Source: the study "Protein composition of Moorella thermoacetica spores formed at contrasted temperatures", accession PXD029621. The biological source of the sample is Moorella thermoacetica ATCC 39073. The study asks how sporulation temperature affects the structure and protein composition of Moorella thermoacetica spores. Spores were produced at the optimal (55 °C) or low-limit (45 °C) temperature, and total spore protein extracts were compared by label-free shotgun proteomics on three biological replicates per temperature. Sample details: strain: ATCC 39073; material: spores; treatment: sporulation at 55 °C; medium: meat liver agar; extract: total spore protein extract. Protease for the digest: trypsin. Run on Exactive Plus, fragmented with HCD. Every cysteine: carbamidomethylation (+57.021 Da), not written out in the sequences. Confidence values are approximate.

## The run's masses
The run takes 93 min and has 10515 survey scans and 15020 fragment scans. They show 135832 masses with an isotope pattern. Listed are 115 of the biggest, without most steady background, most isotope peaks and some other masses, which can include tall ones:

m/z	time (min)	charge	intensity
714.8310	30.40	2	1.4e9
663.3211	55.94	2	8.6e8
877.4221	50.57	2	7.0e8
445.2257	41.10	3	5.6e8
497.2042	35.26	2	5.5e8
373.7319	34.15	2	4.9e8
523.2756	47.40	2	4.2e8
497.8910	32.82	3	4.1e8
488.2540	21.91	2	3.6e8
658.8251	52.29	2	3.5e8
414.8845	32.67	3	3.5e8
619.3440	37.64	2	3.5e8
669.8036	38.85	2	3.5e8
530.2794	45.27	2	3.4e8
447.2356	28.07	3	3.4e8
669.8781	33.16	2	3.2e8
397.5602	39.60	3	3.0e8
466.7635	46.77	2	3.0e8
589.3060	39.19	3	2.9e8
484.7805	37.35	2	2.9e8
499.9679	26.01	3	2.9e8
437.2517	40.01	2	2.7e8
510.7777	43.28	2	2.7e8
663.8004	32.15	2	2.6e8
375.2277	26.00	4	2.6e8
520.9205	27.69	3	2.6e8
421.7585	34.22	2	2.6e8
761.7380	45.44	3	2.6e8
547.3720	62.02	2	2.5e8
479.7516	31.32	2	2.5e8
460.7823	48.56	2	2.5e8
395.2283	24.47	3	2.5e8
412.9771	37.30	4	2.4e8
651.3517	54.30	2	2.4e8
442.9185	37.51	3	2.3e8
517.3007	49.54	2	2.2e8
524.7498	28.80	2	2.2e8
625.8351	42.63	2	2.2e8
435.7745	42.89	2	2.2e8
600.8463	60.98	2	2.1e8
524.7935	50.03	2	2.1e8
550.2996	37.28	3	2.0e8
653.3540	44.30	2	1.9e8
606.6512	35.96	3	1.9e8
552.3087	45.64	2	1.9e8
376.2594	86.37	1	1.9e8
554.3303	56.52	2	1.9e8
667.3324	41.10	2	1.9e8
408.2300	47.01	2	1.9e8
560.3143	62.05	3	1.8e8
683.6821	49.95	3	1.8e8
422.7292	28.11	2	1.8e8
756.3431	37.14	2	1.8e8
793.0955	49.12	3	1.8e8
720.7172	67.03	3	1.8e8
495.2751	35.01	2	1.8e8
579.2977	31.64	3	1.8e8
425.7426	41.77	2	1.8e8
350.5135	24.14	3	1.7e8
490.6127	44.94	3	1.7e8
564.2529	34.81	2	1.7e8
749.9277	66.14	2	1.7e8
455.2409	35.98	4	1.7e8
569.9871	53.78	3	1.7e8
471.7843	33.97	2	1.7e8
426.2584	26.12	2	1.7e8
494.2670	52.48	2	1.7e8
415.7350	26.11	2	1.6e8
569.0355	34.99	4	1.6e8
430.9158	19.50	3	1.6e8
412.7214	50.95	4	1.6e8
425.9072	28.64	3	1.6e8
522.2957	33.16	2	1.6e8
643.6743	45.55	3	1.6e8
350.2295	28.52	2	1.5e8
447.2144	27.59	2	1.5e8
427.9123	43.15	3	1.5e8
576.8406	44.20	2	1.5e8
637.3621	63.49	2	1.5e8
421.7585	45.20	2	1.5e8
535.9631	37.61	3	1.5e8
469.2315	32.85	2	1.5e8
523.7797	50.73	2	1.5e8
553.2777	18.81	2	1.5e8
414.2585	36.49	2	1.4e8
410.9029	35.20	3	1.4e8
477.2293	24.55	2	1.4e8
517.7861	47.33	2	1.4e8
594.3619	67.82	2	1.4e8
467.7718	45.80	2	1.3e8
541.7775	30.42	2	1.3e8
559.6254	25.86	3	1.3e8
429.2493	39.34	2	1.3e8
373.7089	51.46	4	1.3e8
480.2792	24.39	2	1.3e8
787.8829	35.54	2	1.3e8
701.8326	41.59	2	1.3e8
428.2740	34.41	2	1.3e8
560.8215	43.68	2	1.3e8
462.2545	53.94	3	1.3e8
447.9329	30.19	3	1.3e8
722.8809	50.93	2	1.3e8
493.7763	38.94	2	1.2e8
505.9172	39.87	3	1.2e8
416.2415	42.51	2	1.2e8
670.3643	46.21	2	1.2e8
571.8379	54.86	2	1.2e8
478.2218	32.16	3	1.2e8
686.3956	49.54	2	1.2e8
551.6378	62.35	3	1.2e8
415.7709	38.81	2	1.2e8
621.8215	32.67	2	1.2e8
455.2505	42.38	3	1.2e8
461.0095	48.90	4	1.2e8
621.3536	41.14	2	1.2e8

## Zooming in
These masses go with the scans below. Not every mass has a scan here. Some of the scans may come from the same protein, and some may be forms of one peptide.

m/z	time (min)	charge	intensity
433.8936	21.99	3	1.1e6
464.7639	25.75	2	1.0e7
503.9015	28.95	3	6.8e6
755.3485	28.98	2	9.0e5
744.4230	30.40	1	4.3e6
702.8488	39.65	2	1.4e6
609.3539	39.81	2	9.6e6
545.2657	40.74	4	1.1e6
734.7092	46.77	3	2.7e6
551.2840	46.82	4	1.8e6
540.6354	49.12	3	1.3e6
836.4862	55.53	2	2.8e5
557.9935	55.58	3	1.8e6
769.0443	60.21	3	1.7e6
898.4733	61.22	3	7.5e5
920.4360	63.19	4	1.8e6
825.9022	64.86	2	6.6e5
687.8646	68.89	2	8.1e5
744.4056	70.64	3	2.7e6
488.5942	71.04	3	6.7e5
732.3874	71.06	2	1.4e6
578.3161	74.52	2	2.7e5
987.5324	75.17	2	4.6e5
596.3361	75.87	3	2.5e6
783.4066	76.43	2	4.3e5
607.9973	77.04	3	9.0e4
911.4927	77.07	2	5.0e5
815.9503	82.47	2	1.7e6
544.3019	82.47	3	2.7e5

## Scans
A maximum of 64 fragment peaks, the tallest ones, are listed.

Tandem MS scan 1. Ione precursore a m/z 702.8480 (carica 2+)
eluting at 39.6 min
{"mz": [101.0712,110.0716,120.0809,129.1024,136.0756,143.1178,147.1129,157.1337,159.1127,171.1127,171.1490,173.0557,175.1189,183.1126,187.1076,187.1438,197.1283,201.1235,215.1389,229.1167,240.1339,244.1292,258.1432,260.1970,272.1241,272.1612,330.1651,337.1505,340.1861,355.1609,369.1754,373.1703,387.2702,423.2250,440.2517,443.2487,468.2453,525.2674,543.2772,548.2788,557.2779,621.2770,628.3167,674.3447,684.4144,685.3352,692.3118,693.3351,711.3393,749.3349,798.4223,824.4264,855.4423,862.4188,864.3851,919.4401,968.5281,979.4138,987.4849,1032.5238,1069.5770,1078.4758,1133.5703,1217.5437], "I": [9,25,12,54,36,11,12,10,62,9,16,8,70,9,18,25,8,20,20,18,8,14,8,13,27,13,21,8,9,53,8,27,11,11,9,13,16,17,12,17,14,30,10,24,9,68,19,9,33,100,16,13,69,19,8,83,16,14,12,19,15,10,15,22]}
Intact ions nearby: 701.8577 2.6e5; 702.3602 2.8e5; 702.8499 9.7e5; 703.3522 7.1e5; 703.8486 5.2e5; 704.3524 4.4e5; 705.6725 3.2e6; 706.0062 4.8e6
Possible peptides: {"DGVTLGIGAGQM[Oxidation]NR": "99%"}
Ion assignments:
  749.3349 y7+
  919.4401 y9+
  175.1189 y1+
  855.4423 y9-CH4SO+
  685.3352 y7-CH4SO+
  355.1609 b4-H2O+
  621.2770 y5+
  373.1703 b4+
  272.1241 b3+
  1032.5238 y10+
  862.4188 y8+
  692.3118 y6+
  525.2674 b6-H2O+
  798.4223 y8-CH4SO+
  468.2453 b5-H2O+
  968.5281 y10-CH4SO+
  1133.5703 y11+
  1069.5770 y11-CH4SO+
  557.2779 y5-CH4SO+
  244.1292 a3+
  272.1612 int TLG
  543.2772 b6+
  628.3167 y6-CH4SO+
  101.0712 imm Q
  173.0557 b2+
  258.1432 int GVT
  240.1339 int GVT-H2O

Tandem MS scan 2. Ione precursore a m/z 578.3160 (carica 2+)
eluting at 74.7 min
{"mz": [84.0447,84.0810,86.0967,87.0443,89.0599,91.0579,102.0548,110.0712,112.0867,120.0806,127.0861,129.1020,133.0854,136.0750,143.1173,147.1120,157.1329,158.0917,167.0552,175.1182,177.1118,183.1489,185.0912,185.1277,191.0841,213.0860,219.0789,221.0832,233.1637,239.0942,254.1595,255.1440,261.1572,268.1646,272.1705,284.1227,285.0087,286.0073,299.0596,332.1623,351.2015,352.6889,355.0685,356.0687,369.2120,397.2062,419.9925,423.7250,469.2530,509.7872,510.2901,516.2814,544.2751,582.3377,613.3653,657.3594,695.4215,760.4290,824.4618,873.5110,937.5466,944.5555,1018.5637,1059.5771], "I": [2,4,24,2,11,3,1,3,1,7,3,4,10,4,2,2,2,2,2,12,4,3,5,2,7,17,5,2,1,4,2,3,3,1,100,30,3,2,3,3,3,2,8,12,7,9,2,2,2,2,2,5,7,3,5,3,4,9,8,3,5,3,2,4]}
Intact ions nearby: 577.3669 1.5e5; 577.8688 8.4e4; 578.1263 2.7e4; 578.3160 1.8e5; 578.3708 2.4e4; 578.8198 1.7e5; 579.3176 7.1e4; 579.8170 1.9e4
Possible peptides: {"M[Oxidation]ALEILFFR": "99%"}
Ion assignments:
  86.0967 imm L/I
  175.1182 y1+
  397.2062 b4-CH4SO+
  824.4618 y6+
  120.0806 imm F
  191.0841 a2+
  219.0789 b2+
  937.5466 y7+
  695.4215 y5+
  582.3377 y4+
  332.1623 b3+
  469.2530 y3+
  84.0447 imm E-H2O
  158.0917 y1-NH3+
  510.2901 b5-CH4SO+
  268.1646 b3-CH4SO+
  102.0548 imm E
  112.0867 imm R-NH3

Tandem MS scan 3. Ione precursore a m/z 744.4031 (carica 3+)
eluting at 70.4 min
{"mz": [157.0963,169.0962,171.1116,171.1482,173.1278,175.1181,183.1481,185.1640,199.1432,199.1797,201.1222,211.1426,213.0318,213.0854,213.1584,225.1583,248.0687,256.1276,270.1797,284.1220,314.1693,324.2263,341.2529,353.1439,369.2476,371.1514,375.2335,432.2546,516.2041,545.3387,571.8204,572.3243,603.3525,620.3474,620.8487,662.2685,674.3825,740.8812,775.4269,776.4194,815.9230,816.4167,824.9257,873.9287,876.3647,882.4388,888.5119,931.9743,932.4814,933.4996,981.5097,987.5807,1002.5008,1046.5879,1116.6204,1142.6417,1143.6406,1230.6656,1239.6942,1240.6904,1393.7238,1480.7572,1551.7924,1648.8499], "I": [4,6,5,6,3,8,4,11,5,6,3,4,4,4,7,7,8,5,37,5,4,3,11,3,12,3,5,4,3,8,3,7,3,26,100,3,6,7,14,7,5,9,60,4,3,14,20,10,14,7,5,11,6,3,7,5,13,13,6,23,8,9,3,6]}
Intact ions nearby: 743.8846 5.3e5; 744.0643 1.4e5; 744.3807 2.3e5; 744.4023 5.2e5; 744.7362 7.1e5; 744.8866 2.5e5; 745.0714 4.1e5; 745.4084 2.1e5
Possible peptides: {"VGIVVDPASYNEVLTELREK": "99%"}
Ion assignments:
  824.9257 y14++
  270.1797 b3+
  888.5119 y7+
  775.4269 y6+
  882.4388 y15++
  932.4814 y16++ 13C
  1230.6656 y10+
  369.2476 b4+
  987.5807 y8+
  341.2529 a4+
  185.1640 int IV-CO
  931.9743 y16++
  816.4167 y14-NH3++
  1480.7572 y12+
  1393.7238 y11+
  545.3387 y4+
  213.1584 int IV
  1116.6204 y9+
  740.8812 y12++
  169.0962 int PA
  171.1482 int VV-CO
  674.3825 y5+
  1648.8499 y14+
  981.5097 y17++
  284.1220 int DPA
  199.1432 int VV
  256.1276 int PAS
  171.1116 int GI
  815.9230 y14-H2O++
  432.2546 y3+
  314.1693 int VVD
  157.0963 b2+
  873.9287 y15-NH3++
  213.0854 int DP
  1551.7924 y13+
  371.1514 int DPAS

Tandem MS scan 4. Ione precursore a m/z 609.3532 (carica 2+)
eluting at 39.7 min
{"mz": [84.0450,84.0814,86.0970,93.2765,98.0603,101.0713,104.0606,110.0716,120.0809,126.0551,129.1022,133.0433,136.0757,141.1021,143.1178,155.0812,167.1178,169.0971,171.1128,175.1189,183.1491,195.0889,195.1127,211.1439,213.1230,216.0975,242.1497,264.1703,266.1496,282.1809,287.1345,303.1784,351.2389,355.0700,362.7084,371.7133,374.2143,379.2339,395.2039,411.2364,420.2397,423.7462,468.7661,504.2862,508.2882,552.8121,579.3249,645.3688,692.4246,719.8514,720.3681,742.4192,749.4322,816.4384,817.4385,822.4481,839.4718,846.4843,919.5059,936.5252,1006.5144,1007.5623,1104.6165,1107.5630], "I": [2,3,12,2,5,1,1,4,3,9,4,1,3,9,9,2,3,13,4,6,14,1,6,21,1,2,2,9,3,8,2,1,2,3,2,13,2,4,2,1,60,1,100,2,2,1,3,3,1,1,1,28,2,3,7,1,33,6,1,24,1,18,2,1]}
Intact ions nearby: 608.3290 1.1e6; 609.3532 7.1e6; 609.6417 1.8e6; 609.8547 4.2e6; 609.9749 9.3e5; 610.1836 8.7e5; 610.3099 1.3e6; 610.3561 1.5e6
Possible peptides: {"LPAPPPGTLAGAR": "99%"}
Ion assignments:
  468.7661 y10++
  420.2397 y9++
  839.4718 y9+
  742.4192 y8+
  936.5252 y10+
  211.1439 b2+
  1007.5623 y11+
  183.1491 a2+
  169.0971 int PA
  371.7133 y8++
  86.0970 imm L/I
  141.1021 int PA-CO
  264.1703 b3-H2O+
  282.1809 b3+
  195.1127 int PP
  175.1189 y1+
  379.2339 b4+
  167.1178 int PP-CO
  266.1496 int PAP
  645.3688 y7+
  362.7084 y8-H2O++
  155.0812 int PG
  1104.6165 y12+
  351.2389 a4+
  374.2143 y4+
  504.2862 y11++
  822.4481 y9-NH3+
  303.1784 y3+
  411.2364 y9-H2O++
  552.8121 y12++
  919.5059 y10-NH3+
Likely also present: AVAFHGHTCPGLAIGYR (3+, m/z 609.64): b2+ 171.1128, b3+ 242.1497, y3+ 395.2039, y4+ 508.2882, y5+ 579.3249, y7+ 749.4322, y8+ 846.4843, y9+ 1006.5144, y10+ 1107.5630

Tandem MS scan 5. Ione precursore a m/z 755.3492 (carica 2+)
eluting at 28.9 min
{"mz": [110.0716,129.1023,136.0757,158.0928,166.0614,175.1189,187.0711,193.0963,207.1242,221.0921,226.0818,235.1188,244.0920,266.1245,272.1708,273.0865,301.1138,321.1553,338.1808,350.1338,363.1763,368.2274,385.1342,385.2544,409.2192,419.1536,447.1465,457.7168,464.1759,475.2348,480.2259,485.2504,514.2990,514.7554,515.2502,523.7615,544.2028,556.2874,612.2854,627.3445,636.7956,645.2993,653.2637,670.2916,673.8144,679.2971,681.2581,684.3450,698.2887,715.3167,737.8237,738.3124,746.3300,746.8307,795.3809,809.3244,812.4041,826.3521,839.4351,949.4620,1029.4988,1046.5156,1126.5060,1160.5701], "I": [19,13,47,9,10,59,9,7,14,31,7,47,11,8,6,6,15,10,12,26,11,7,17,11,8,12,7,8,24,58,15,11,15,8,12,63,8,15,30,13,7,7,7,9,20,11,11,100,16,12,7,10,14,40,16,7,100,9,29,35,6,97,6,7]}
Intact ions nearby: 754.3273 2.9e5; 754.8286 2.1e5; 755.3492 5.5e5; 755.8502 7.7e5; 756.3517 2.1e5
Possible peptides: {"YGENPHQGAAFYR": "99%"}
Ion assignments:
  812.4041 y7+
  684.3450 y6+
  1046.5156 y9+
  523.7615 y9++
  175.1189 y1+
  475.2348 y8++
  235.1188 int PH
  136.0757 imm Y
  746.8307 precursor-NH3++
  949.4620 y8+
  221.0921 b2+
  350.1338 b3+
  464.1759 b4+
  673.8144 y12++
  110.0716 imm H
  698.2887 b6+
  795.3809 y7-NH3+
  556.2874 y4+
  301.1138 int GEN
  207.1242 int PH-CO
  515.2502 y9-NH3++
  338.1808 y2+
  485.2504 y3+
  681.2581 b6-NH3+
  244.0920 int EN
  363.1763 int PHQ
  321.1553 y2-NH3+
  826.3521 b7+
  158.0928 y1-NH3+
  670.2916 a6+
  187.0711 int GE
  544.2028 b5-NH3+
  266.1245 int HQ
  645.2993 y11++
  636.7956 y11-NH3++
  447.1465 b4-NH3+
  809.3244 b7-NH3+
  193.0963 a2+
  226.0818 int EN-H2O

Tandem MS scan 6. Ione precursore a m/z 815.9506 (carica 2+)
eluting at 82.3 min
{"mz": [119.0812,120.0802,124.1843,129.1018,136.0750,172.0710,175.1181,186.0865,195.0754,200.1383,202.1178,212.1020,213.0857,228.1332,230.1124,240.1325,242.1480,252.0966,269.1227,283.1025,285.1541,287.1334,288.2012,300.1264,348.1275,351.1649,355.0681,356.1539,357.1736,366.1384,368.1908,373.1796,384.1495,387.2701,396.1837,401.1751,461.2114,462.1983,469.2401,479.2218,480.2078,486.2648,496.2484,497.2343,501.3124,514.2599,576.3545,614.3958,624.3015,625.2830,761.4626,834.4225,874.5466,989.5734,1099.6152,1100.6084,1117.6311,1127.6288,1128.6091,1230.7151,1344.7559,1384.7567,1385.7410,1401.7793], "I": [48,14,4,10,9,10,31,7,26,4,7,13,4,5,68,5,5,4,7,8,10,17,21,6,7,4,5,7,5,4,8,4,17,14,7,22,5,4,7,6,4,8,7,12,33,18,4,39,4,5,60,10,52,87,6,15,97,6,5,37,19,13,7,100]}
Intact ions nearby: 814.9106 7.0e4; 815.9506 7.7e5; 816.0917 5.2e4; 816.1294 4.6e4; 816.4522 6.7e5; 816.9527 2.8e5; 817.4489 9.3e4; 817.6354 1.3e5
Possible peptides: {"TQGNLQDLFLNVLR": "99%"}
Ion assignments:
  1401.7793 y12+
  1117.6311 y9+
  989.5734 y8+
  230.1124 b2+
  761.4626 y6+
  874.5466 y7+
  614.3958 y5+
  1230.7151 y10+
  501.3124 y4+
  175.1181 y1+
  401.1751 b4+
  288.2012 y2+
  1344.7559 y11+
  514.2599 b5+
  287.1334 b3+
  384.1495 b4-NH3+
  1100.6084 y9-NH3+
  387.2701 y3+
  120.0802 imm F
  1384.7567 y12-NH3+
  212.1020 b2-H2O+
  497.2343 b5-NH3+
  285.1541 int GNL
  172.0710 int GN
  486.2648 a5+
  202.1178 a2+
  269.1227 b3-H2O+
  186.0865 int QG
  496.2484 b5-H2O+
  300.1264 int QGN
  1099.6152 y9-H2O+
  242.1480 int LQ
  357.1736 int LQD
  228.1332 int NL
  213.0857 b2-NH3+
  200.1383 int NL-CO
  624.3015 b6-H2O+
  373.1796 a4+

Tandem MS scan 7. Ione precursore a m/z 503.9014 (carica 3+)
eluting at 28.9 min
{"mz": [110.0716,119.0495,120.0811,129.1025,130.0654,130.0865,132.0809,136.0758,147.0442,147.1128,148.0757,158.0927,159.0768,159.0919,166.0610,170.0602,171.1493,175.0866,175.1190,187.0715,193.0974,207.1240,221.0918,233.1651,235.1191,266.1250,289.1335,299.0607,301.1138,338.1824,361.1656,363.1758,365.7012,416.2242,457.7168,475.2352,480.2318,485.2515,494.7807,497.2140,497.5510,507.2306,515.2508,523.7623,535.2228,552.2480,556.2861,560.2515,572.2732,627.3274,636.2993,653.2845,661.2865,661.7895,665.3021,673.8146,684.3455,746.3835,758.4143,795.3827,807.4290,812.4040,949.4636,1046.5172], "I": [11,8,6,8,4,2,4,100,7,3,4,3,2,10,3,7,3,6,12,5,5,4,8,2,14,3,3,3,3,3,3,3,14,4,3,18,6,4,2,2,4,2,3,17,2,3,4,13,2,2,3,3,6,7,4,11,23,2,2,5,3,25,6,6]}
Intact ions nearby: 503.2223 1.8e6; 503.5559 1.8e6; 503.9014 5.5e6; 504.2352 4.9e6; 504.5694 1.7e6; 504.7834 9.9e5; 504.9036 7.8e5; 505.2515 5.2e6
Same neutral mass as scan 5, at another charge and at about the same time. The peaks in common include scan 5's y4+, y6+, y7+, y8+, y8++, y9+, y9++ and y12++.
Possible peptides: {"YGENPHQGAAFYR": "99%"}
Ion assignments:
  136.0758 imm Y
  812.4040 y7+
  684.3455 y6+
  475.2352 y8++
  523.7623 y9++
  235.1191 int PH
  175.1190 y1+
  110.0716 imm H
  673.8146 y12++
  221.0918 b2+
  949.4636 y8+
  1046.5172 y9+
  120.0811 imm F
  193.0974 a2+
  795.3827 y7-NH3+
  187.0715 int GE
  556.2861 y4+
  207.1240 int PH-CO
  665.3021 y12-NH3++
  485.2515 y3+
  301.1138 int GEN
  338.1824 y2+
  636.2993 y11-H2O++
  363.1758 int PHQ
  266.1250 int HQ
  515.2508 y9-NH3++
  158.0927 y1-NH3+
  159.0768 int GE-CO
  572.2732 y10-NH3++
  627.3274 y5+

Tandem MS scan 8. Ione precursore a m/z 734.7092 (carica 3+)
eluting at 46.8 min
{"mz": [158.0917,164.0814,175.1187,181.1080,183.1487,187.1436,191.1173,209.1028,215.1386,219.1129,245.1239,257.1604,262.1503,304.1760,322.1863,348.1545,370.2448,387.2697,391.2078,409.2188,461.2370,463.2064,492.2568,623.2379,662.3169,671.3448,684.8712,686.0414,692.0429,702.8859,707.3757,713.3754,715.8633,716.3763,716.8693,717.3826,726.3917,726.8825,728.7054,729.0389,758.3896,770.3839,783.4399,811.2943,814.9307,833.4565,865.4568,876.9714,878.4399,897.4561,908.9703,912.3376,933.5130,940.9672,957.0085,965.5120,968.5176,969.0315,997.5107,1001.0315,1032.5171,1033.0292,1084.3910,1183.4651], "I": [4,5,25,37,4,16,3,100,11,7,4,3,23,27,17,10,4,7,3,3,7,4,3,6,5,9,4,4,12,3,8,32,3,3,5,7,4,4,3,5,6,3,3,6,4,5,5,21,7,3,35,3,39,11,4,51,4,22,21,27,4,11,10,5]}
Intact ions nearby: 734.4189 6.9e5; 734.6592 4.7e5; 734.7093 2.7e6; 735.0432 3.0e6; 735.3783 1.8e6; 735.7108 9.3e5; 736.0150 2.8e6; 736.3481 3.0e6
Possible peptides: {"HAISTIM[Oxidation]PFRPVNLM[Oxidation]AESR": "90%"}
Ion assignments:
  209.1028 b2+
  965.5120 y17-CH4SO++
  181.1080 a2+
  908.9703 y16-CH4SO++
  713.3754 precursor-CH4SO+++
  1001.0315 y18-CH4SO++
  304.1760 b3-H2O+
  175.1187 y1+
  262.1503 y2+
  997.5107 y17++
  322.1863 b3+
  187.1436 int TI-CO
  940.9672 y16++
  215.1386 int TI
  1033.0292 y18++
  865.4568 y15-CH4SO++
  729.0389 precursor-NH3+++
  716.8693 y12++
  1032.5171 y9+
  158.0917 y1-NH3+
  968.5176 y9-CH4SO+
  684.8712 y12-CH4SO++
  245.1239 y2-NH3+
  897.4561 y15++
  728.7054 precursor-H2O+++
  770.3839 b7+
  391.2078 b4-H2O+
  409.2188 b4+
  492.2568 b5-H2O+

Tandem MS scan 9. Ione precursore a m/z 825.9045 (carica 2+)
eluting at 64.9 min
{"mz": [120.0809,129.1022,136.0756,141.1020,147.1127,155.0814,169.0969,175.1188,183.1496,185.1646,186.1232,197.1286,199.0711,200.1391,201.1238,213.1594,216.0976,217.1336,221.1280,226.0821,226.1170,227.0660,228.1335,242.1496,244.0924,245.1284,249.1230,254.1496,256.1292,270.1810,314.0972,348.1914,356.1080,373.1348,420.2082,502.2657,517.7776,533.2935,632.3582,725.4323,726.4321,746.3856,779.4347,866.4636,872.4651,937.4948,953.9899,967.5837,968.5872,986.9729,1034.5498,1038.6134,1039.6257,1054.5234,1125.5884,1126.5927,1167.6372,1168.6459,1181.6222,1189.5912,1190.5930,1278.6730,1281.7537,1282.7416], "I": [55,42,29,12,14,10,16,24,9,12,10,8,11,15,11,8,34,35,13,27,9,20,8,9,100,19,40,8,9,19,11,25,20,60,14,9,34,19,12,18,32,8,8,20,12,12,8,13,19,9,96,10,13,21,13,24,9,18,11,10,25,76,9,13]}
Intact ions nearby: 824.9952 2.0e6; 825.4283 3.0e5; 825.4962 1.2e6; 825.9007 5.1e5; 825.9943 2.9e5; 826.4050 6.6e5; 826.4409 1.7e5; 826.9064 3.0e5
Possible peptides: {"NEEPFPASFVLSGEK": "99%"}
Ion assignments:
  244.0924 b2+
  1034.5498 y10+
  1278.6730 y12+
  373.1348 b3+
  120.0809 imm F
  129.1022 y1-H2O+
  217.1336 int PF-CO
  517.7776 y10++
  216.0976 a2+
  226.0821 b2-H2O+
  227.0660 b2-NH3+
  866.4636 y8+
  356.1080 b3-NH3+
  533.2935 y5+
  245.1284 int PF
  169.0969 int PA
  420.2082 y4+
  147.1127 y1+
  185.1646 int VL-CO
  141.1020 int PA-CO
  937.4948 y9+
  632.3582 y6+
  201.1238 int LS
  1181.6222 y11+
  502.2657 int PASFV
  256.1292 int PAS
  213.1594 int VL
  779.4347 y7+

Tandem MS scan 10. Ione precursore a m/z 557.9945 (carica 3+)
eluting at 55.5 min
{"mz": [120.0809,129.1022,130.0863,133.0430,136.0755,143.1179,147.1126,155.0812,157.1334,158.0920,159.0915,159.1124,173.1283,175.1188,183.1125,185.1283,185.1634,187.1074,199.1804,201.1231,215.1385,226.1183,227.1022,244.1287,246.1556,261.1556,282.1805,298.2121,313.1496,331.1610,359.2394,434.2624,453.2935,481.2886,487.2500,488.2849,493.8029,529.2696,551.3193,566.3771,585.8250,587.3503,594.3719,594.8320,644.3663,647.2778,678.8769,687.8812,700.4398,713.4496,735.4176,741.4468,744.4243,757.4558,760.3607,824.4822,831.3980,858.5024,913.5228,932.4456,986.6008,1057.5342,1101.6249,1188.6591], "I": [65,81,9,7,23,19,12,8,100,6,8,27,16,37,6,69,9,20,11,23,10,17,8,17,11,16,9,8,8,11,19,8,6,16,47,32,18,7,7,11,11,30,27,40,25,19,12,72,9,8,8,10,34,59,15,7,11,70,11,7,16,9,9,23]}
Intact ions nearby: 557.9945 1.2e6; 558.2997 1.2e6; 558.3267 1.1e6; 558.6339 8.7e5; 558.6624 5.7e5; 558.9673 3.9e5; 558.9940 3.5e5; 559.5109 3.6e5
Possible peptides: {"ALISVSDKTGLVELAR": "99%"}
Ion assignments:
  157.1334 a2+
  687.8812 y13++
  858.5024 y8+
  185.1283 b2+
  757.4558 y7+
  594.8320 y11++
  175.1188 y1+
  744.4243 y14++
  488.2849 y4+
  587.3503 y5+
  159.1124 int SV-CO
  644.3663 y12++
  1188.6591 y11+
  201.1231 int IS
  187.1074 int SV
  359.2394 y3+
  493.8029 y9++
  244.1287 int DK
  173.1283 int IS-CO
  986.6008 y9+
  678.8769 y13-H2O++
  585.8250 y11-H2O++
  246.1556 y2+
  331.1610 int SDK
  1101.6249 y10+
  700.4398 y6+
  735.4176 y14-H2O++
  313.1496 int SDK-H2O
  298.2121 b3+
  551.3193 y10++
  158.0920 y1-NH3+
  183.1125 int IS-H2O

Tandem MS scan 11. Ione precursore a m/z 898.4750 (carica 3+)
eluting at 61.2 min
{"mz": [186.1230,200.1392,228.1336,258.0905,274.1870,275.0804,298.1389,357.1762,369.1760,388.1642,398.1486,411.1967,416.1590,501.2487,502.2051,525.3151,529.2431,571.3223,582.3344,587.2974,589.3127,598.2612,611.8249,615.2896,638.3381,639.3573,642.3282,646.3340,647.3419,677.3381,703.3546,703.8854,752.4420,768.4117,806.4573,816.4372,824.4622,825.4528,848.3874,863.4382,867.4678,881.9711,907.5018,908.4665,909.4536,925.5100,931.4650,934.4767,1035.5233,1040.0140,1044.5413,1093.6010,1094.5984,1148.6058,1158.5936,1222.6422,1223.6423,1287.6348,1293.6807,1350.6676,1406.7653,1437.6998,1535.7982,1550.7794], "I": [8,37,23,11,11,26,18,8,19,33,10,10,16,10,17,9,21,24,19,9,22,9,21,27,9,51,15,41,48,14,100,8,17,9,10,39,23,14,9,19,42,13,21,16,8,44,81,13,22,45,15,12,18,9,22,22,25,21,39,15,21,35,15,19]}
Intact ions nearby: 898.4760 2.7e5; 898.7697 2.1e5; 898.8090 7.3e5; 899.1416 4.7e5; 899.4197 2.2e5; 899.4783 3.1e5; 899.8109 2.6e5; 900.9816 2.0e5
Possible peptides: {"ETIARPGVTPAEAIENIDIGGPAM[Oxidation]VR": "90%"}
Ion assignments:
  703.3546 y7+
  931.4650 y9+
  639.3573 y7-CH4SO+
  647.3419 b13++
  925.5100 b9+
  867.4678 y9-CH4SO+
  646.3340 y6+
  1293.6807 b13+
  816.4372 y8+
  200.1392 int NI-CO
  1223.6423 y24-NH3++
  571.3223 b5+
  228.1336 int NI
  824.4622 b8+
  589.3127 y5+
  1222.6422 b12+
  1158.5936 y11+
  611.8249 b12++
  1406.7653 b14+
  1287.6348 y12+
  907.5018 b9-H2O+
  369.1760 int PAEA
  582.3344 y6-CH4SO+
  298.1389 int PAE
  1094.5984 y11-CH4SO+
  752.4420 y8-CH4SO+
  1044.5413 y10+
  1535.7982 b15+
  881.9711 b17++
  1093.6010 b11+
  274.1870 y2+
  806.4573 b8-H2O+
  638.3381 b13-H2O++
  768.4117 b15++
  525.3151 y5-CH4SO+
  703.8854 b14++
  357.1762 int IEN

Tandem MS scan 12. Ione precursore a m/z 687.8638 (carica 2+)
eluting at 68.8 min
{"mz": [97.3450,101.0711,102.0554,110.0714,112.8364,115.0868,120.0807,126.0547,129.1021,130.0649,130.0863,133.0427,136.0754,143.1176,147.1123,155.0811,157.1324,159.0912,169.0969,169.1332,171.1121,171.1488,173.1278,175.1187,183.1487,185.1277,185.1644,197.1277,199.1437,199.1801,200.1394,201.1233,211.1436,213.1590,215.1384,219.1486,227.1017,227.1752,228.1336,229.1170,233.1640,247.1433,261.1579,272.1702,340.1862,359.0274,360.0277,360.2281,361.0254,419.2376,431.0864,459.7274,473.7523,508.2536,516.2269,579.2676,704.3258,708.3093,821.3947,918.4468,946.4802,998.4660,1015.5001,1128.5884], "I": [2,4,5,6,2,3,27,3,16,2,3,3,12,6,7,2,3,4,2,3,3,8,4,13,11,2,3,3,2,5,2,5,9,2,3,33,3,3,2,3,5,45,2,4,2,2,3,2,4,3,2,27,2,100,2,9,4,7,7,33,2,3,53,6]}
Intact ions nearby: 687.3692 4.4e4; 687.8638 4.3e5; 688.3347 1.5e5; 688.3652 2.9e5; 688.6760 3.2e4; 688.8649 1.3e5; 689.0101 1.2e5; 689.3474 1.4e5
Possible peptides: {"VFLPPLECPFR": "99%"}
Ion assignments:
  508.2536 y8++
  1015.5001 y8+
  247.1433 b2+
  918.4468 y7+
  219.1486 a2+
  459.7274 y7++
  120.0807 imm F
  175.1187 y1+
  183.1487 int LP-CO
  579.2676 y4+
  211.1436 int LP
  708.3093 y5+
  821.3947 y6+
  1128.5884 y9+
  233.1640 int FL-CO
  102.0554 imm E
  419.2376 y3+
  998.4660 y8-NH3+
  133.0427 imm C(cam)
  261.1579 int FL
  360.2281 b3+
  340.1862 int PLE

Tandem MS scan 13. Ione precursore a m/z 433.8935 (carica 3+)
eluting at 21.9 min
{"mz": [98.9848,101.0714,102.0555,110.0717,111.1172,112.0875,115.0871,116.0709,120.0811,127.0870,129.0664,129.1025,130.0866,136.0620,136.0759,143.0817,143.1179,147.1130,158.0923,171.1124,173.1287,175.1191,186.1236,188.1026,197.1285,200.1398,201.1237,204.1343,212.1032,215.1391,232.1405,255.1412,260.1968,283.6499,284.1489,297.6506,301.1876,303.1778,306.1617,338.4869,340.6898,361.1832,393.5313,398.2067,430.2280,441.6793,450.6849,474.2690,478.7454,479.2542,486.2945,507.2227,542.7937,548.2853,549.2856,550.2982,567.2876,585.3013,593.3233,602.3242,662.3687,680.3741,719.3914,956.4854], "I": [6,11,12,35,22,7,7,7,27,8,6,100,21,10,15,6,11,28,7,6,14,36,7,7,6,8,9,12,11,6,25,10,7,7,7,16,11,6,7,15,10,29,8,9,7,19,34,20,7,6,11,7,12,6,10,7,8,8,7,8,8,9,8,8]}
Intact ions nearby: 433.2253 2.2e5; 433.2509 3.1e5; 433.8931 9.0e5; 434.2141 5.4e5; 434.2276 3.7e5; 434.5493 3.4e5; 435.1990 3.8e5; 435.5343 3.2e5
Possible peptides: {"NTKFELHEGPK": "98%"}
Ion assignments:
  129.1025 y1-H2O+
  110.0717 imm H
  147.1130 y1+
  120.0811 imm F
  130.0866 y1-NH3+
  102.0555 imm E
  542.7937 y9++
  301.1876 y3+
  340.6898 y6++
  680.3741 y6+
  956.4854 y8+
  567.2876 y5+
  662.3687 y6-H2O+
  284.1489 y5++
  593.3233 y10++
  430.2280 y4+
  188.1026 a2+
  478.7454 y8++

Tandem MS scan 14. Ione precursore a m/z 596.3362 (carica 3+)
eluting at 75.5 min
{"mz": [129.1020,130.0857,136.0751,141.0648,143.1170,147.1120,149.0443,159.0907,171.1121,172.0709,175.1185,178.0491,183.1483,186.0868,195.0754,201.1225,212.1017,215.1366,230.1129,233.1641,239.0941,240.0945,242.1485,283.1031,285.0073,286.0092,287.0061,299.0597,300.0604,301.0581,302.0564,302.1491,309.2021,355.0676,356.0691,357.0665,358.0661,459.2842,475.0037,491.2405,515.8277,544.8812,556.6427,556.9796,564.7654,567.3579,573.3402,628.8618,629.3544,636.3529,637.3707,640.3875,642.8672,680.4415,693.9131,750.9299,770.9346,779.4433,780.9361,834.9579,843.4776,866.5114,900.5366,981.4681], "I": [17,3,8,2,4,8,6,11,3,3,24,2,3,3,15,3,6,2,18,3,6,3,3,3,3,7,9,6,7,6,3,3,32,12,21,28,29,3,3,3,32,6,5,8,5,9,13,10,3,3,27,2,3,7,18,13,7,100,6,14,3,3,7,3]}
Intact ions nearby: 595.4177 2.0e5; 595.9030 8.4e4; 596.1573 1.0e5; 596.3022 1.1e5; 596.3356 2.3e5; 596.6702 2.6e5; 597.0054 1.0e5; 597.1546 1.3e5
Possible peptides: {"TQGNLQDLFLNVLRR": "99%"}
Ion assignments:
  779.4433 y13++
  515.8277 y8++
  637.3707 y10++
  175.1185 y1+
  230.1129 b2+
  693.9131 y11++
  834.9579 y14-NH3++
  750.9299 y12++
  573.3402 y9++
  628.8618 y10-NH3++
  770.9346 y13-NH3++
  900.5366 y7-NH3+
  212.1017 b2-H2O+
  242.1485 int LQ
  186.0868 int QG
  843.4776 y14++
  459.2842 y7++
  172.0709 int GN
  640.3875 y5-NH3+

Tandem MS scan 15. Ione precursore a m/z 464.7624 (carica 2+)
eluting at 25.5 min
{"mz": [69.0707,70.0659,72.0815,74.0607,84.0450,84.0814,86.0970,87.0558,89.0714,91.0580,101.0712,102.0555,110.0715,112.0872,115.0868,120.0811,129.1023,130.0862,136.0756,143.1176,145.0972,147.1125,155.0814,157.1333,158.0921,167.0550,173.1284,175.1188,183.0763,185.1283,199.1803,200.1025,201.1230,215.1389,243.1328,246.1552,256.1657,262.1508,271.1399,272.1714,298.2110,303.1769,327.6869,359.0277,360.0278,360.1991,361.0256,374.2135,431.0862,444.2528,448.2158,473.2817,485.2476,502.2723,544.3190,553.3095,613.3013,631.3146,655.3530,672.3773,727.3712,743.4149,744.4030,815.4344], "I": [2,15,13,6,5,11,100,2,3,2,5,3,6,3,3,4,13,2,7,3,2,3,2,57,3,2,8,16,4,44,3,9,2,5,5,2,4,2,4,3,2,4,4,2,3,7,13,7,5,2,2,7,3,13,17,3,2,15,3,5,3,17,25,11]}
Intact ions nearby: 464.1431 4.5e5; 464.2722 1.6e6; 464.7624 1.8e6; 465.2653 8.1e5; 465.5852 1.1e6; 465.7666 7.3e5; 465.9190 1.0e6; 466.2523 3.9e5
Possible peptides: {"IALEQAGAR": "99%"}
Ion assignments:
  86.0970 imm L/I
  157.1333 a2+
  185.1283 b2+
  744.4030 y7+
  175.1188 y1+
  631.3146 y6+
  502.2723 y5+
  815.4344 y8+
  200.1025 int QA
  374.2135 y4+
  84.0450 imm E-H2O
  215.1389 int LE-CO
  243.1328 int LE
  101.0712 imm Q
  303.1769 y3+
  102.0555 imm E
  158.0921 y1-NH3+
  727.3712 y7-NH3+
  112.0872 imm R-NH3
  485.2476 y5-NH3+
  298.2110 b3+
  613.3013 y6-H2O+
  246.1552 y2+

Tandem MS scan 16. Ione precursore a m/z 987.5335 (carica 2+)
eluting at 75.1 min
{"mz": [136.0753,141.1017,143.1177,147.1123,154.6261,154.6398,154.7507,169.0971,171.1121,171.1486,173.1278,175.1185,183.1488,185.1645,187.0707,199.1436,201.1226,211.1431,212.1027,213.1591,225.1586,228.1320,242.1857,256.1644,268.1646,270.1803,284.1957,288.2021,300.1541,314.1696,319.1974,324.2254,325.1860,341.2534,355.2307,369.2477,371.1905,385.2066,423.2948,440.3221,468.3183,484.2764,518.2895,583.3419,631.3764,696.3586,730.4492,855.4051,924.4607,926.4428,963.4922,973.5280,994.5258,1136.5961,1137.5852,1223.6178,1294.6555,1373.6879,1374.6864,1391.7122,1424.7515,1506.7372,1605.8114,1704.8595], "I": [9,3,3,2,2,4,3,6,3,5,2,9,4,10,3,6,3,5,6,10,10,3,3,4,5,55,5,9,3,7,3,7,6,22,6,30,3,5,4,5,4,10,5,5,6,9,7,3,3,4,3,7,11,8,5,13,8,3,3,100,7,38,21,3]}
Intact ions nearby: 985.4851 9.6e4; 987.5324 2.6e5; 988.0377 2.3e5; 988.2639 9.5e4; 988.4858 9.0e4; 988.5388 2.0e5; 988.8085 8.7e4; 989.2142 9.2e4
Against scan 3, this peptide measures about 257.14 Da lighter. Recurring here: that scan's b3+ and b4+. Moved by the same mass: scan 3's y3+ to 175.1185 (y1+ here), y4+ to 288.2021 (y2+ here), y6+ to 518.2895 (y4+ here), y7+ to 631.3764 (y5+ here), y8+ to 730.4492 (y6+ here).
Possible peptides: {"VGIVVDPASYNEVLTELR": "99%"}
Ion assignments:
  1391.7122 y12+
  270.1803 b3+
  1506.7372 y13+
  369.2477 b4+
  341.2534 a4+
  1605.8114 y14+
  1223.6178 y10+
  213.1591 int IV
  185.1645 int IV-CO
  288.2021 y2+
  136.0753 imm Y
  175.1185 y1+
  696.3586 y12++
  1136.5961 y9+
  1294.6555 y11+
  973.5280 y8+
  314.1696 int VVD
  730.4492 y6+
  631.3764 y5+
  199.1436 int VV
  169.0971 int PA
  518.2895 y4+
  171.1486 int VV-CO
  583.3419 b6+
  440.3221 a5+
  468.3183 b5+
  242.1857 a3+
  1374.6864 y12-NH3+
  1373.6879 y12-H2O+
  141.1017 int PA-CO
  1704.8595 y15+
  171.1121 int GI
  143.1177 int GI-CO

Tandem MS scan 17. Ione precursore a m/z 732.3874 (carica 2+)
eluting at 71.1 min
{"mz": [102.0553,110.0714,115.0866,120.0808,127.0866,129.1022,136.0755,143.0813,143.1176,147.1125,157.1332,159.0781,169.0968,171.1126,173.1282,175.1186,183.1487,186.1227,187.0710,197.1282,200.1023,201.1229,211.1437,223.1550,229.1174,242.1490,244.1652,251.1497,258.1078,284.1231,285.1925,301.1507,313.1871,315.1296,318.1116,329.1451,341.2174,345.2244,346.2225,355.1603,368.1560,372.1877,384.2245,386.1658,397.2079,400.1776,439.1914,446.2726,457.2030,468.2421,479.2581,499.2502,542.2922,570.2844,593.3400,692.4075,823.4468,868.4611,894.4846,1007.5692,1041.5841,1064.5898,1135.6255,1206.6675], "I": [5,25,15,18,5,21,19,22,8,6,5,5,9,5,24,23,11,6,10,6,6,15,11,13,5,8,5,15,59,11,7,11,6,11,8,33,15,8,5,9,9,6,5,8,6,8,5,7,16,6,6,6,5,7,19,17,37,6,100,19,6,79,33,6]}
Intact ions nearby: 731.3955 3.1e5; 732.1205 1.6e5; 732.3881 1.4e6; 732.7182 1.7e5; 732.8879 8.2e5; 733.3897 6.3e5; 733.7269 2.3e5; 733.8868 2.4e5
Possible peptides: {"AADAAGIAMVFTGIR": "99%"}
Ion assignments:
  894.4846 y8+
  1064.5898 y10+
  258.1078 b3+
  823.4468 y7+
  329.1451 b4+
  1135.6255 y11+
  175.1186 y1+
  143.0813 b2+
  593.3400 y5+
  1007.5692 y9+
  120.0808 imm F
  692.4075 y6+
  457.2030 b6+
  115.0866 a2+
  315.1296 int DAAG
  301.1507 a4+
  187.0710 int AD
  242.1490 int AGI
  143.1176 int GI-CO
  345.2244 y3+
  400.1776 b5+
  570.2844 b7+
  446.2726 y4+
  200.1023 int AAG
  313.1871 int AAGI
  372.1877 a5+
  1206.6675 y12+
  542.2922 a7+
  439.1914 b6-H2O+
  171.1126 int GI

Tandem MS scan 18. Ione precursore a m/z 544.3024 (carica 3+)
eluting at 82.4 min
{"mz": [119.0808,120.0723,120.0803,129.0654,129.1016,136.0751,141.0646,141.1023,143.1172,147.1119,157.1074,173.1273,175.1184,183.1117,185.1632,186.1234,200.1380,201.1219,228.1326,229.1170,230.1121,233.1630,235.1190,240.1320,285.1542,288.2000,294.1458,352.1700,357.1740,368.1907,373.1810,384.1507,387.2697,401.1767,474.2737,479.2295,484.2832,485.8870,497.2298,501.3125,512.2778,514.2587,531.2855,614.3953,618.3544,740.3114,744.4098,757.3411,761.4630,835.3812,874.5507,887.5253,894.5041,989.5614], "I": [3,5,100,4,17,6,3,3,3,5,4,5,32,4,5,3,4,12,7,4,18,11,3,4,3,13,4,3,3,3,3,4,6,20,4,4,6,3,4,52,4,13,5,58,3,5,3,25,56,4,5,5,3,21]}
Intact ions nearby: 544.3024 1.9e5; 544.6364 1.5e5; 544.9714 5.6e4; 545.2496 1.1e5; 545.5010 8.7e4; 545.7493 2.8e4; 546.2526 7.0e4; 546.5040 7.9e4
The same neutral mass as scan 6, in a different charge state and at about the same time. Recurring here: that scan's b5+, y1+, y2+, y3+, y4+, y5+, y6+ and y7+.
Possible peptides: {"TQGNLQDLFLNVLR": "99%"}
Ion assignments:
  120.0803 imm F
  614.3953 y5+
  761.4630 y6+
  501.3125 y4+
  175.1184 y1+
  757.3411 b7+
  401.1767 b4+
  230.1121 b2+
  288.2000 y2+
  514.2587 b5+
  201.1219 int DL-CO
  228.1326 int NL
  484.2832 y4-NH3+
  387.2697 y3+
  740.3114 b7-NH3+
  874.5507 y7+
  384.1507 b4-NH3+
  200.1380 int NL-CO
  229.1170 int DL
  497.2298 b5-NH3+
  157.1074 y1-H2O+
  285.1542 int GNL
  357.1740 int LQD
  373.1810 a4+

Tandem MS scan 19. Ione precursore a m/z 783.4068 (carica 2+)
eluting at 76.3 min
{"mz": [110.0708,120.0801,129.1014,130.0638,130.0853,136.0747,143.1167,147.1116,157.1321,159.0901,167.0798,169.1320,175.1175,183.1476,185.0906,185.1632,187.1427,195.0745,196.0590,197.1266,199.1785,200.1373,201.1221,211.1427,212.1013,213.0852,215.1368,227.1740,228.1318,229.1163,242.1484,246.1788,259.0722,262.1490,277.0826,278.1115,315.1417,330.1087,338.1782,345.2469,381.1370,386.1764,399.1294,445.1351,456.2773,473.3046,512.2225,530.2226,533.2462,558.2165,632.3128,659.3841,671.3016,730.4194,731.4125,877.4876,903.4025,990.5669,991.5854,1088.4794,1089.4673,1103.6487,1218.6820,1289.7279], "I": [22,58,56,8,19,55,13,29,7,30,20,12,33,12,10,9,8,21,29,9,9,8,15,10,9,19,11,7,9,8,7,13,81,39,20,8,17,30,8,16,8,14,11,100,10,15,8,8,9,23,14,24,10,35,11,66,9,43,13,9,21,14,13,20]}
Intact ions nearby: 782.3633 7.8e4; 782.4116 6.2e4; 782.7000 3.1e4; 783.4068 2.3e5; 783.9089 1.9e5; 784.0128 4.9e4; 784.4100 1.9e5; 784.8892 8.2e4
Possible peptides: {"EM[Oxidation]ADLLFAWQVVK": "99%"}
Ion assignments:
  445.1351 b4-H2O+
  259.0722 b2-H2O+
  877.4876 y7+
  120.0801 imm F
  129.1014 y1-H2O+
  990.5669 y8+
  730.4194 y6+
  330.1087 b3-H2O+
  159.0901 imm W
  147.1116 y1+
  659.3841 y5+
  558.2165 b5-H2O+
  277.0826 b2+
  1289.7279 y11+
  213.0852 b2-CH4SO+
  130.0853 y1-NH3+
  315.1417 int WQ
  345.2469 y3+
  201.1221 int DL-CO
  473.3046 y4+
  386.1764 int AWQ
  1103.6487 y9+
  246.1788 y2+
  1218.6820 y10+
  671.3016 b6-H2O+
  456.2773 y4-NH3+
  199.1785 int LL-CO
  533.2462 int FAWQ
  228.1318 int QV
  229.1163 int DL
  200.1373 int QV-CO
  227.1740 int LL

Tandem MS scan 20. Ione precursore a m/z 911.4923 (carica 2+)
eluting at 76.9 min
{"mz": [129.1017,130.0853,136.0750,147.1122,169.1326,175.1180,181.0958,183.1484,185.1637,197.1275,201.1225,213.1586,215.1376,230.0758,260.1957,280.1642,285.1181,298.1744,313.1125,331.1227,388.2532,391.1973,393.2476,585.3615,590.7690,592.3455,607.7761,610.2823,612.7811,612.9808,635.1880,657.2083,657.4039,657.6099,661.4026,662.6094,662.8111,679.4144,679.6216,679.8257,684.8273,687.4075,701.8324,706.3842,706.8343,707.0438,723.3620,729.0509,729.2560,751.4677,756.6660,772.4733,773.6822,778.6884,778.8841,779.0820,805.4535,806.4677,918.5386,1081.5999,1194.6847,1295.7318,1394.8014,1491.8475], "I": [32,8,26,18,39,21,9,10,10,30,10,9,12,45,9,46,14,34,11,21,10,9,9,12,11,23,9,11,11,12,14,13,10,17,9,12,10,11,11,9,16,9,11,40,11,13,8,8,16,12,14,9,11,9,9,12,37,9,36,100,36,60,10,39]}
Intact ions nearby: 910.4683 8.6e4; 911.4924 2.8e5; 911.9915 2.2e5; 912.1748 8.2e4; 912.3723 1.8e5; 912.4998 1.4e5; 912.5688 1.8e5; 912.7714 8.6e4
Possible peptides: {"DNTPVTIYLVNGFQLK": "99%"}
Ion assignments:
  1081.5999 y9+
  1295.7318 y11+
  280.1642 int TPV-H2O
  230.0758 b2+
  706.3842 y6+
  169.1326 int PV-CO
  1491.8475 y13+
  805.4535 y7+
  918.5386 y8+
  1194.6847 y10+
  298.1744 int TPV
  129.1017 y1-H2O+
  197.1275 int PV
  136.0750 imm Y
  592.3455 y5+
  331.1227 b3+
  147.1122 y1+
  215.1376 int TI
  313.1125 b3-H2O+
  610.2823 b6-H2O+
  201.1225 int VT
  1394.8014 y12+
  185.1637 int LV-CO
  388.2532 y3+
  213.1586 int LV
  687.4075 int PVTIYL
  260.1957 y2+
  723.3620 b7-H2O+
  130.0853 y1-NH3+

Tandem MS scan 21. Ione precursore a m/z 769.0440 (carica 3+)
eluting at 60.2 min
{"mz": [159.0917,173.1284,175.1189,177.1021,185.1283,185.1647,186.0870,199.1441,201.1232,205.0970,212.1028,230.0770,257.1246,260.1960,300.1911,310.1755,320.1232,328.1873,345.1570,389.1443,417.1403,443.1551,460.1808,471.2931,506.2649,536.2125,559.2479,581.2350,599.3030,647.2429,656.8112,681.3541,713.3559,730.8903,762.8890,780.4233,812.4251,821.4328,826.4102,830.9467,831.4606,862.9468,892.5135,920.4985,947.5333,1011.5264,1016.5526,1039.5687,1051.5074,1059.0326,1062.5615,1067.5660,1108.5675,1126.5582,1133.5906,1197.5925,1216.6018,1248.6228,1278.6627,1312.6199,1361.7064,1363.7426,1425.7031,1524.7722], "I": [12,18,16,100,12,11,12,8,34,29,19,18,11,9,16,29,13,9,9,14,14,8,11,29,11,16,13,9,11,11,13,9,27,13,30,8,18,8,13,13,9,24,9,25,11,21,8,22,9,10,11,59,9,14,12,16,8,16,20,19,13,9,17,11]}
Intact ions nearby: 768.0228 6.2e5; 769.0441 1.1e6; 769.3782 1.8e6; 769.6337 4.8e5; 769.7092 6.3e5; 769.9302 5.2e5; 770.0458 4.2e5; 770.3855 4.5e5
Possible peptides: {"GFDNFTVVLDADGKQQM[Oxidation]IYK": "99%"}
Ion assignments:
  177.1021 a2+
  201.1232 int TV
  762.8890 y13++
  310.1755 y2+
  205.0970 b2+
  713.3559 y12++
  862.9468 y15++
  1011.5264 y8+
  1312.6199 y11+
  230.0770 int DN
  812.4251 y14++
  173.1284 int TV-CO
  1425.7031 y12+
  1197.5925 y10+
  300.1911 int TVV
  1248.6228 y11-CH4SO+
  1126.5582 y9+
  417.1403 b4-NH3+
  830.9467 y15-CH4SO++
  1361.7064 y12-CH4SO+
  730.8903 y13-CH4SO++
  320.1232 b3+
  656.8112 y11++
  826.4102 y6+
  1133.5906 y10-CH4SO+
  257.1246 int QQ
  1062.5615 y9-CH4SO+
  506.2649 y8++
  947.5333 y8-CH4SO+
  599.3030 y10++
  1524.7722 y13+
  681.3541 y12-CH4SO++
  581.2350 b5+
  328.1873 int VLD
  199.1441 int VV
  780.4233 y14-CH4SO++

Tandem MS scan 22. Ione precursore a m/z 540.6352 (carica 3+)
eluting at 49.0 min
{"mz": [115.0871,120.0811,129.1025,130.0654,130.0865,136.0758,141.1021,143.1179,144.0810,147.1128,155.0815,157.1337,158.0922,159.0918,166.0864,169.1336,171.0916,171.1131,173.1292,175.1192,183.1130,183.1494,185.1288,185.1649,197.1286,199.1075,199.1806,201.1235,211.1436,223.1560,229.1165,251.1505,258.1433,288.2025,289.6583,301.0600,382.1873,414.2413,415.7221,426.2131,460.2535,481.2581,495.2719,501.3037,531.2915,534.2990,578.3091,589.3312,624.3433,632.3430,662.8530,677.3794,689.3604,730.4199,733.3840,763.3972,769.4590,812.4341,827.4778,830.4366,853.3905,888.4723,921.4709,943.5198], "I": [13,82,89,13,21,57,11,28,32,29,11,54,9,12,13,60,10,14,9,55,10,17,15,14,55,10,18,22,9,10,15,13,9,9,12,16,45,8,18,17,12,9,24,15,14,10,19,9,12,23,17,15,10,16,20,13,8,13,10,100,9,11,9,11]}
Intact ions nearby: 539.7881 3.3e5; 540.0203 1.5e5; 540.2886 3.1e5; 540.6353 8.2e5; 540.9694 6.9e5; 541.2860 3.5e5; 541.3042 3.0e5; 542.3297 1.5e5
Possible peptides: {"VPVPFHIPTTAGQQK": "99%"}
Ion assignments:
  830.4366 y8+
  129.1025 y1-H2O+
  120.0811 imm F
  169.1336 a2+
  197.1286 b2+
  382.1873 int PFH
  147.1128 y1+
  495.2719 int PFHI
  130.0865 y1-NH3+
  733.3840 y7+
  578.3091 int PVPFH
  415.7221 y8++
  662.8530 y12++
  677.3794 b6+
  531.2915 y5+
  812.4341 y8-H2O+
  460.2535 y4+
  943.5198 y9+
  481.2581 int VPFH
  258.1433 y2-NH3+

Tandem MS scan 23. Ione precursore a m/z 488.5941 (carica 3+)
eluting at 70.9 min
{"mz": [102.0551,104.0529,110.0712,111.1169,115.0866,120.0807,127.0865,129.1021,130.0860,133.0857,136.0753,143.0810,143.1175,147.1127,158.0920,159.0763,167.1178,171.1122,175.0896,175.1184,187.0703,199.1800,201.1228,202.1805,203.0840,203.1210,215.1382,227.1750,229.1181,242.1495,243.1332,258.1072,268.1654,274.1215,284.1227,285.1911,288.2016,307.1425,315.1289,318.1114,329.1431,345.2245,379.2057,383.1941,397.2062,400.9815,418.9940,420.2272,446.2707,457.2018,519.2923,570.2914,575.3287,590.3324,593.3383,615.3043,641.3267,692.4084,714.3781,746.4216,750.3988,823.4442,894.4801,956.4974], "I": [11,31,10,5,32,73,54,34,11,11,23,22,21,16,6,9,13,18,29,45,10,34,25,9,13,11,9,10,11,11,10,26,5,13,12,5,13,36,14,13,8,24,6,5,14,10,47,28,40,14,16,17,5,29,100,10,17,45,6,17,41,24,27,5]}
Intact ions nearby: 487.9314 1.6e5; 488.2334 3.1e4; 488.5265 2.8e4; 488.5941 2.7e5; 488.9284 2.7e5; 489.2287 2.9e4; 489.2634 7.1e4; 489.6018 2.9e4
The same neutral mass as scan 17, at another charge and at about the same time. Recurring here: that scan's b7+, y1+, y3+, y4+, y5+, y6+, y7+ and y8+.
Possible peptides: {"AADAAGIAMVFTGIR": "99%"}
Ion assignments:
  593.3383 y5+
  120.0807 imm F
  175.1184 y1+
  692.4084 y6+
  446.2707 y4+
  115.0866 a2+
  104.0529 imm M
  175.0896 int AM-CO
  894.4801 y8+
  258.1072 b3+
  823.4442 y7+
  345.2245 y3+
  143.0810 b2+
  143.1175 int GI-CO
  171.1122 int GI
  570.2914 b7+
  641.3267 b8+
  315.1289 int DAAG
  457.2018 b6+
  203.0840 int AM
  288.2016 y2+
  242.1495 int AGI
  187.0703 int AD
  159.0763 int TG
  329.1431 b4+
  158.0920 y1-NH3+
  575.3287 y5-H2O+

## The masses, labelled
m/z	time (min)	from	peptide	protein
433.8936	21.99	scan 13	NTKFELHEGPK	Putative sulfite reductase-associated electron transfer protein DsrM (Q2RI31)
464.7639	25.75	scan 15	IALEQAGAR	purH
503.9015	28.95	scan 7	YGENPHQGAAFYR	purH
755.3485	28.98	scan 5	YGENPHQGAAFYR	purH
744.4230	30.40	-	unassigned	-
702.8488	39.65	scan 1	DGVTLGIGAGQM[Oxidation]NR	purH
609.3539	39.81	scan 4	LPAPPPGTLAGAR	purH
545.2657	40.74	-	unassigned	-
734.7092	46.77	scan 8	HAISTIM[Oxidation]PFRPVNLM[Oxidation]AESR	hfq
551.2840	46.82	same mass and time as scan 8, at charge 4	HAISTIM[Oxidation]PFRPVNLM[Oxidation]AESR	hfq
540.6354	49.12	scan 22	VPVPFHIPTTAGQQK	Putative sulfite reductase-associated electron transfer protein DsrM (Q2RI31)
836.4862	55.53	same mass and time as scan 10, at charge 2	ALISVSDKTGLVELAR	purH
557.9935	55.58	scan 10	ALISVSDKTGLVELAR	purH
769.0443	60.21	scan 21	GFDNFTVVLDADGKQQM[Oxidation]IYK	hfq
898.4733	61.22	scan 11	ETIARPGVTPAEAIENIDIGGPAM[Oxidation]VR	purH
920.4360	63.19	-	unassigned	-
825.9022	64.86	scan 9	NEEPFPASFVLSGEK	purH
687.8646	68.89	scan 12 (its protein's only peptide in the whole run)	VFLPPLECPFR	2',3'-cyclic-nucleotide 2'-phosphodiesterase (Q2RJJ2) (rests on one peptide)
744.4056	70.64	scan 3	VGIVVDPASYNEVLTELREK	purH
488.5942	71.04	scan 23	AADAAGIAMVFTGIR	purH
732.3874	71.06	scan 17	AADAAGIAMVFTGIR	purH
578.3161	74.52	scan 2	M[Oxidation]ALEILFFR	Putative sulfite reductase-associated electron transfer protein DsrM (Q2RI31)
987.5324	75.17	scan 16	VGIVVDPASYNEVLTELR	purH
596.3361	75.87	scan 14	TQGNLQDLFLNVLRR	hfq
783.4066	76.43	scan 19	EM[Oxidation]ADLLFAWQVVK	purH
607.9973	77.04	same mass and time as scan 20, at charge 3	DNTPVTIYLVNGFQLK	hfq
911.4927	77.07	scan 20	DNTPVTIYLVNGFQLK	hfq
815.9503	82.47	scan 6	TQGNLQDLFLNVLR	hfq
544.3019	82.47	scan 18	TQGNLQDLFLNVLR	hfq

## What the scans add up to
- Scans 1, 3, 4, 5, 7, 9, 10, 11, 15, 16, 17, 19 and 23: 11 peptides of Bifunctional purine biosynthesis protein PurH (purH, Q2RGU9). These scans cover residues 5-20, 106-131, 140-159, 195-209, 215-240, 400-412, 424-437, 443-451 and 495-509 of its 513 residues.
- Scans 2, 13 and 22: 3 peptides of Putative sulfite reductase-associated electron transfer protein DsrM (Moth_1602, Q2RI31). These scans cover residues 56-70, 93-101 and 106-116 of its 330 residues.
- Scans 6, 8, 14, 18, 20 and 21: 5 peptides of RNA-binding protein Hfq (hfq, Q2RJF9). These scans cover residues 4-34 and 39-77 of its 84 residues.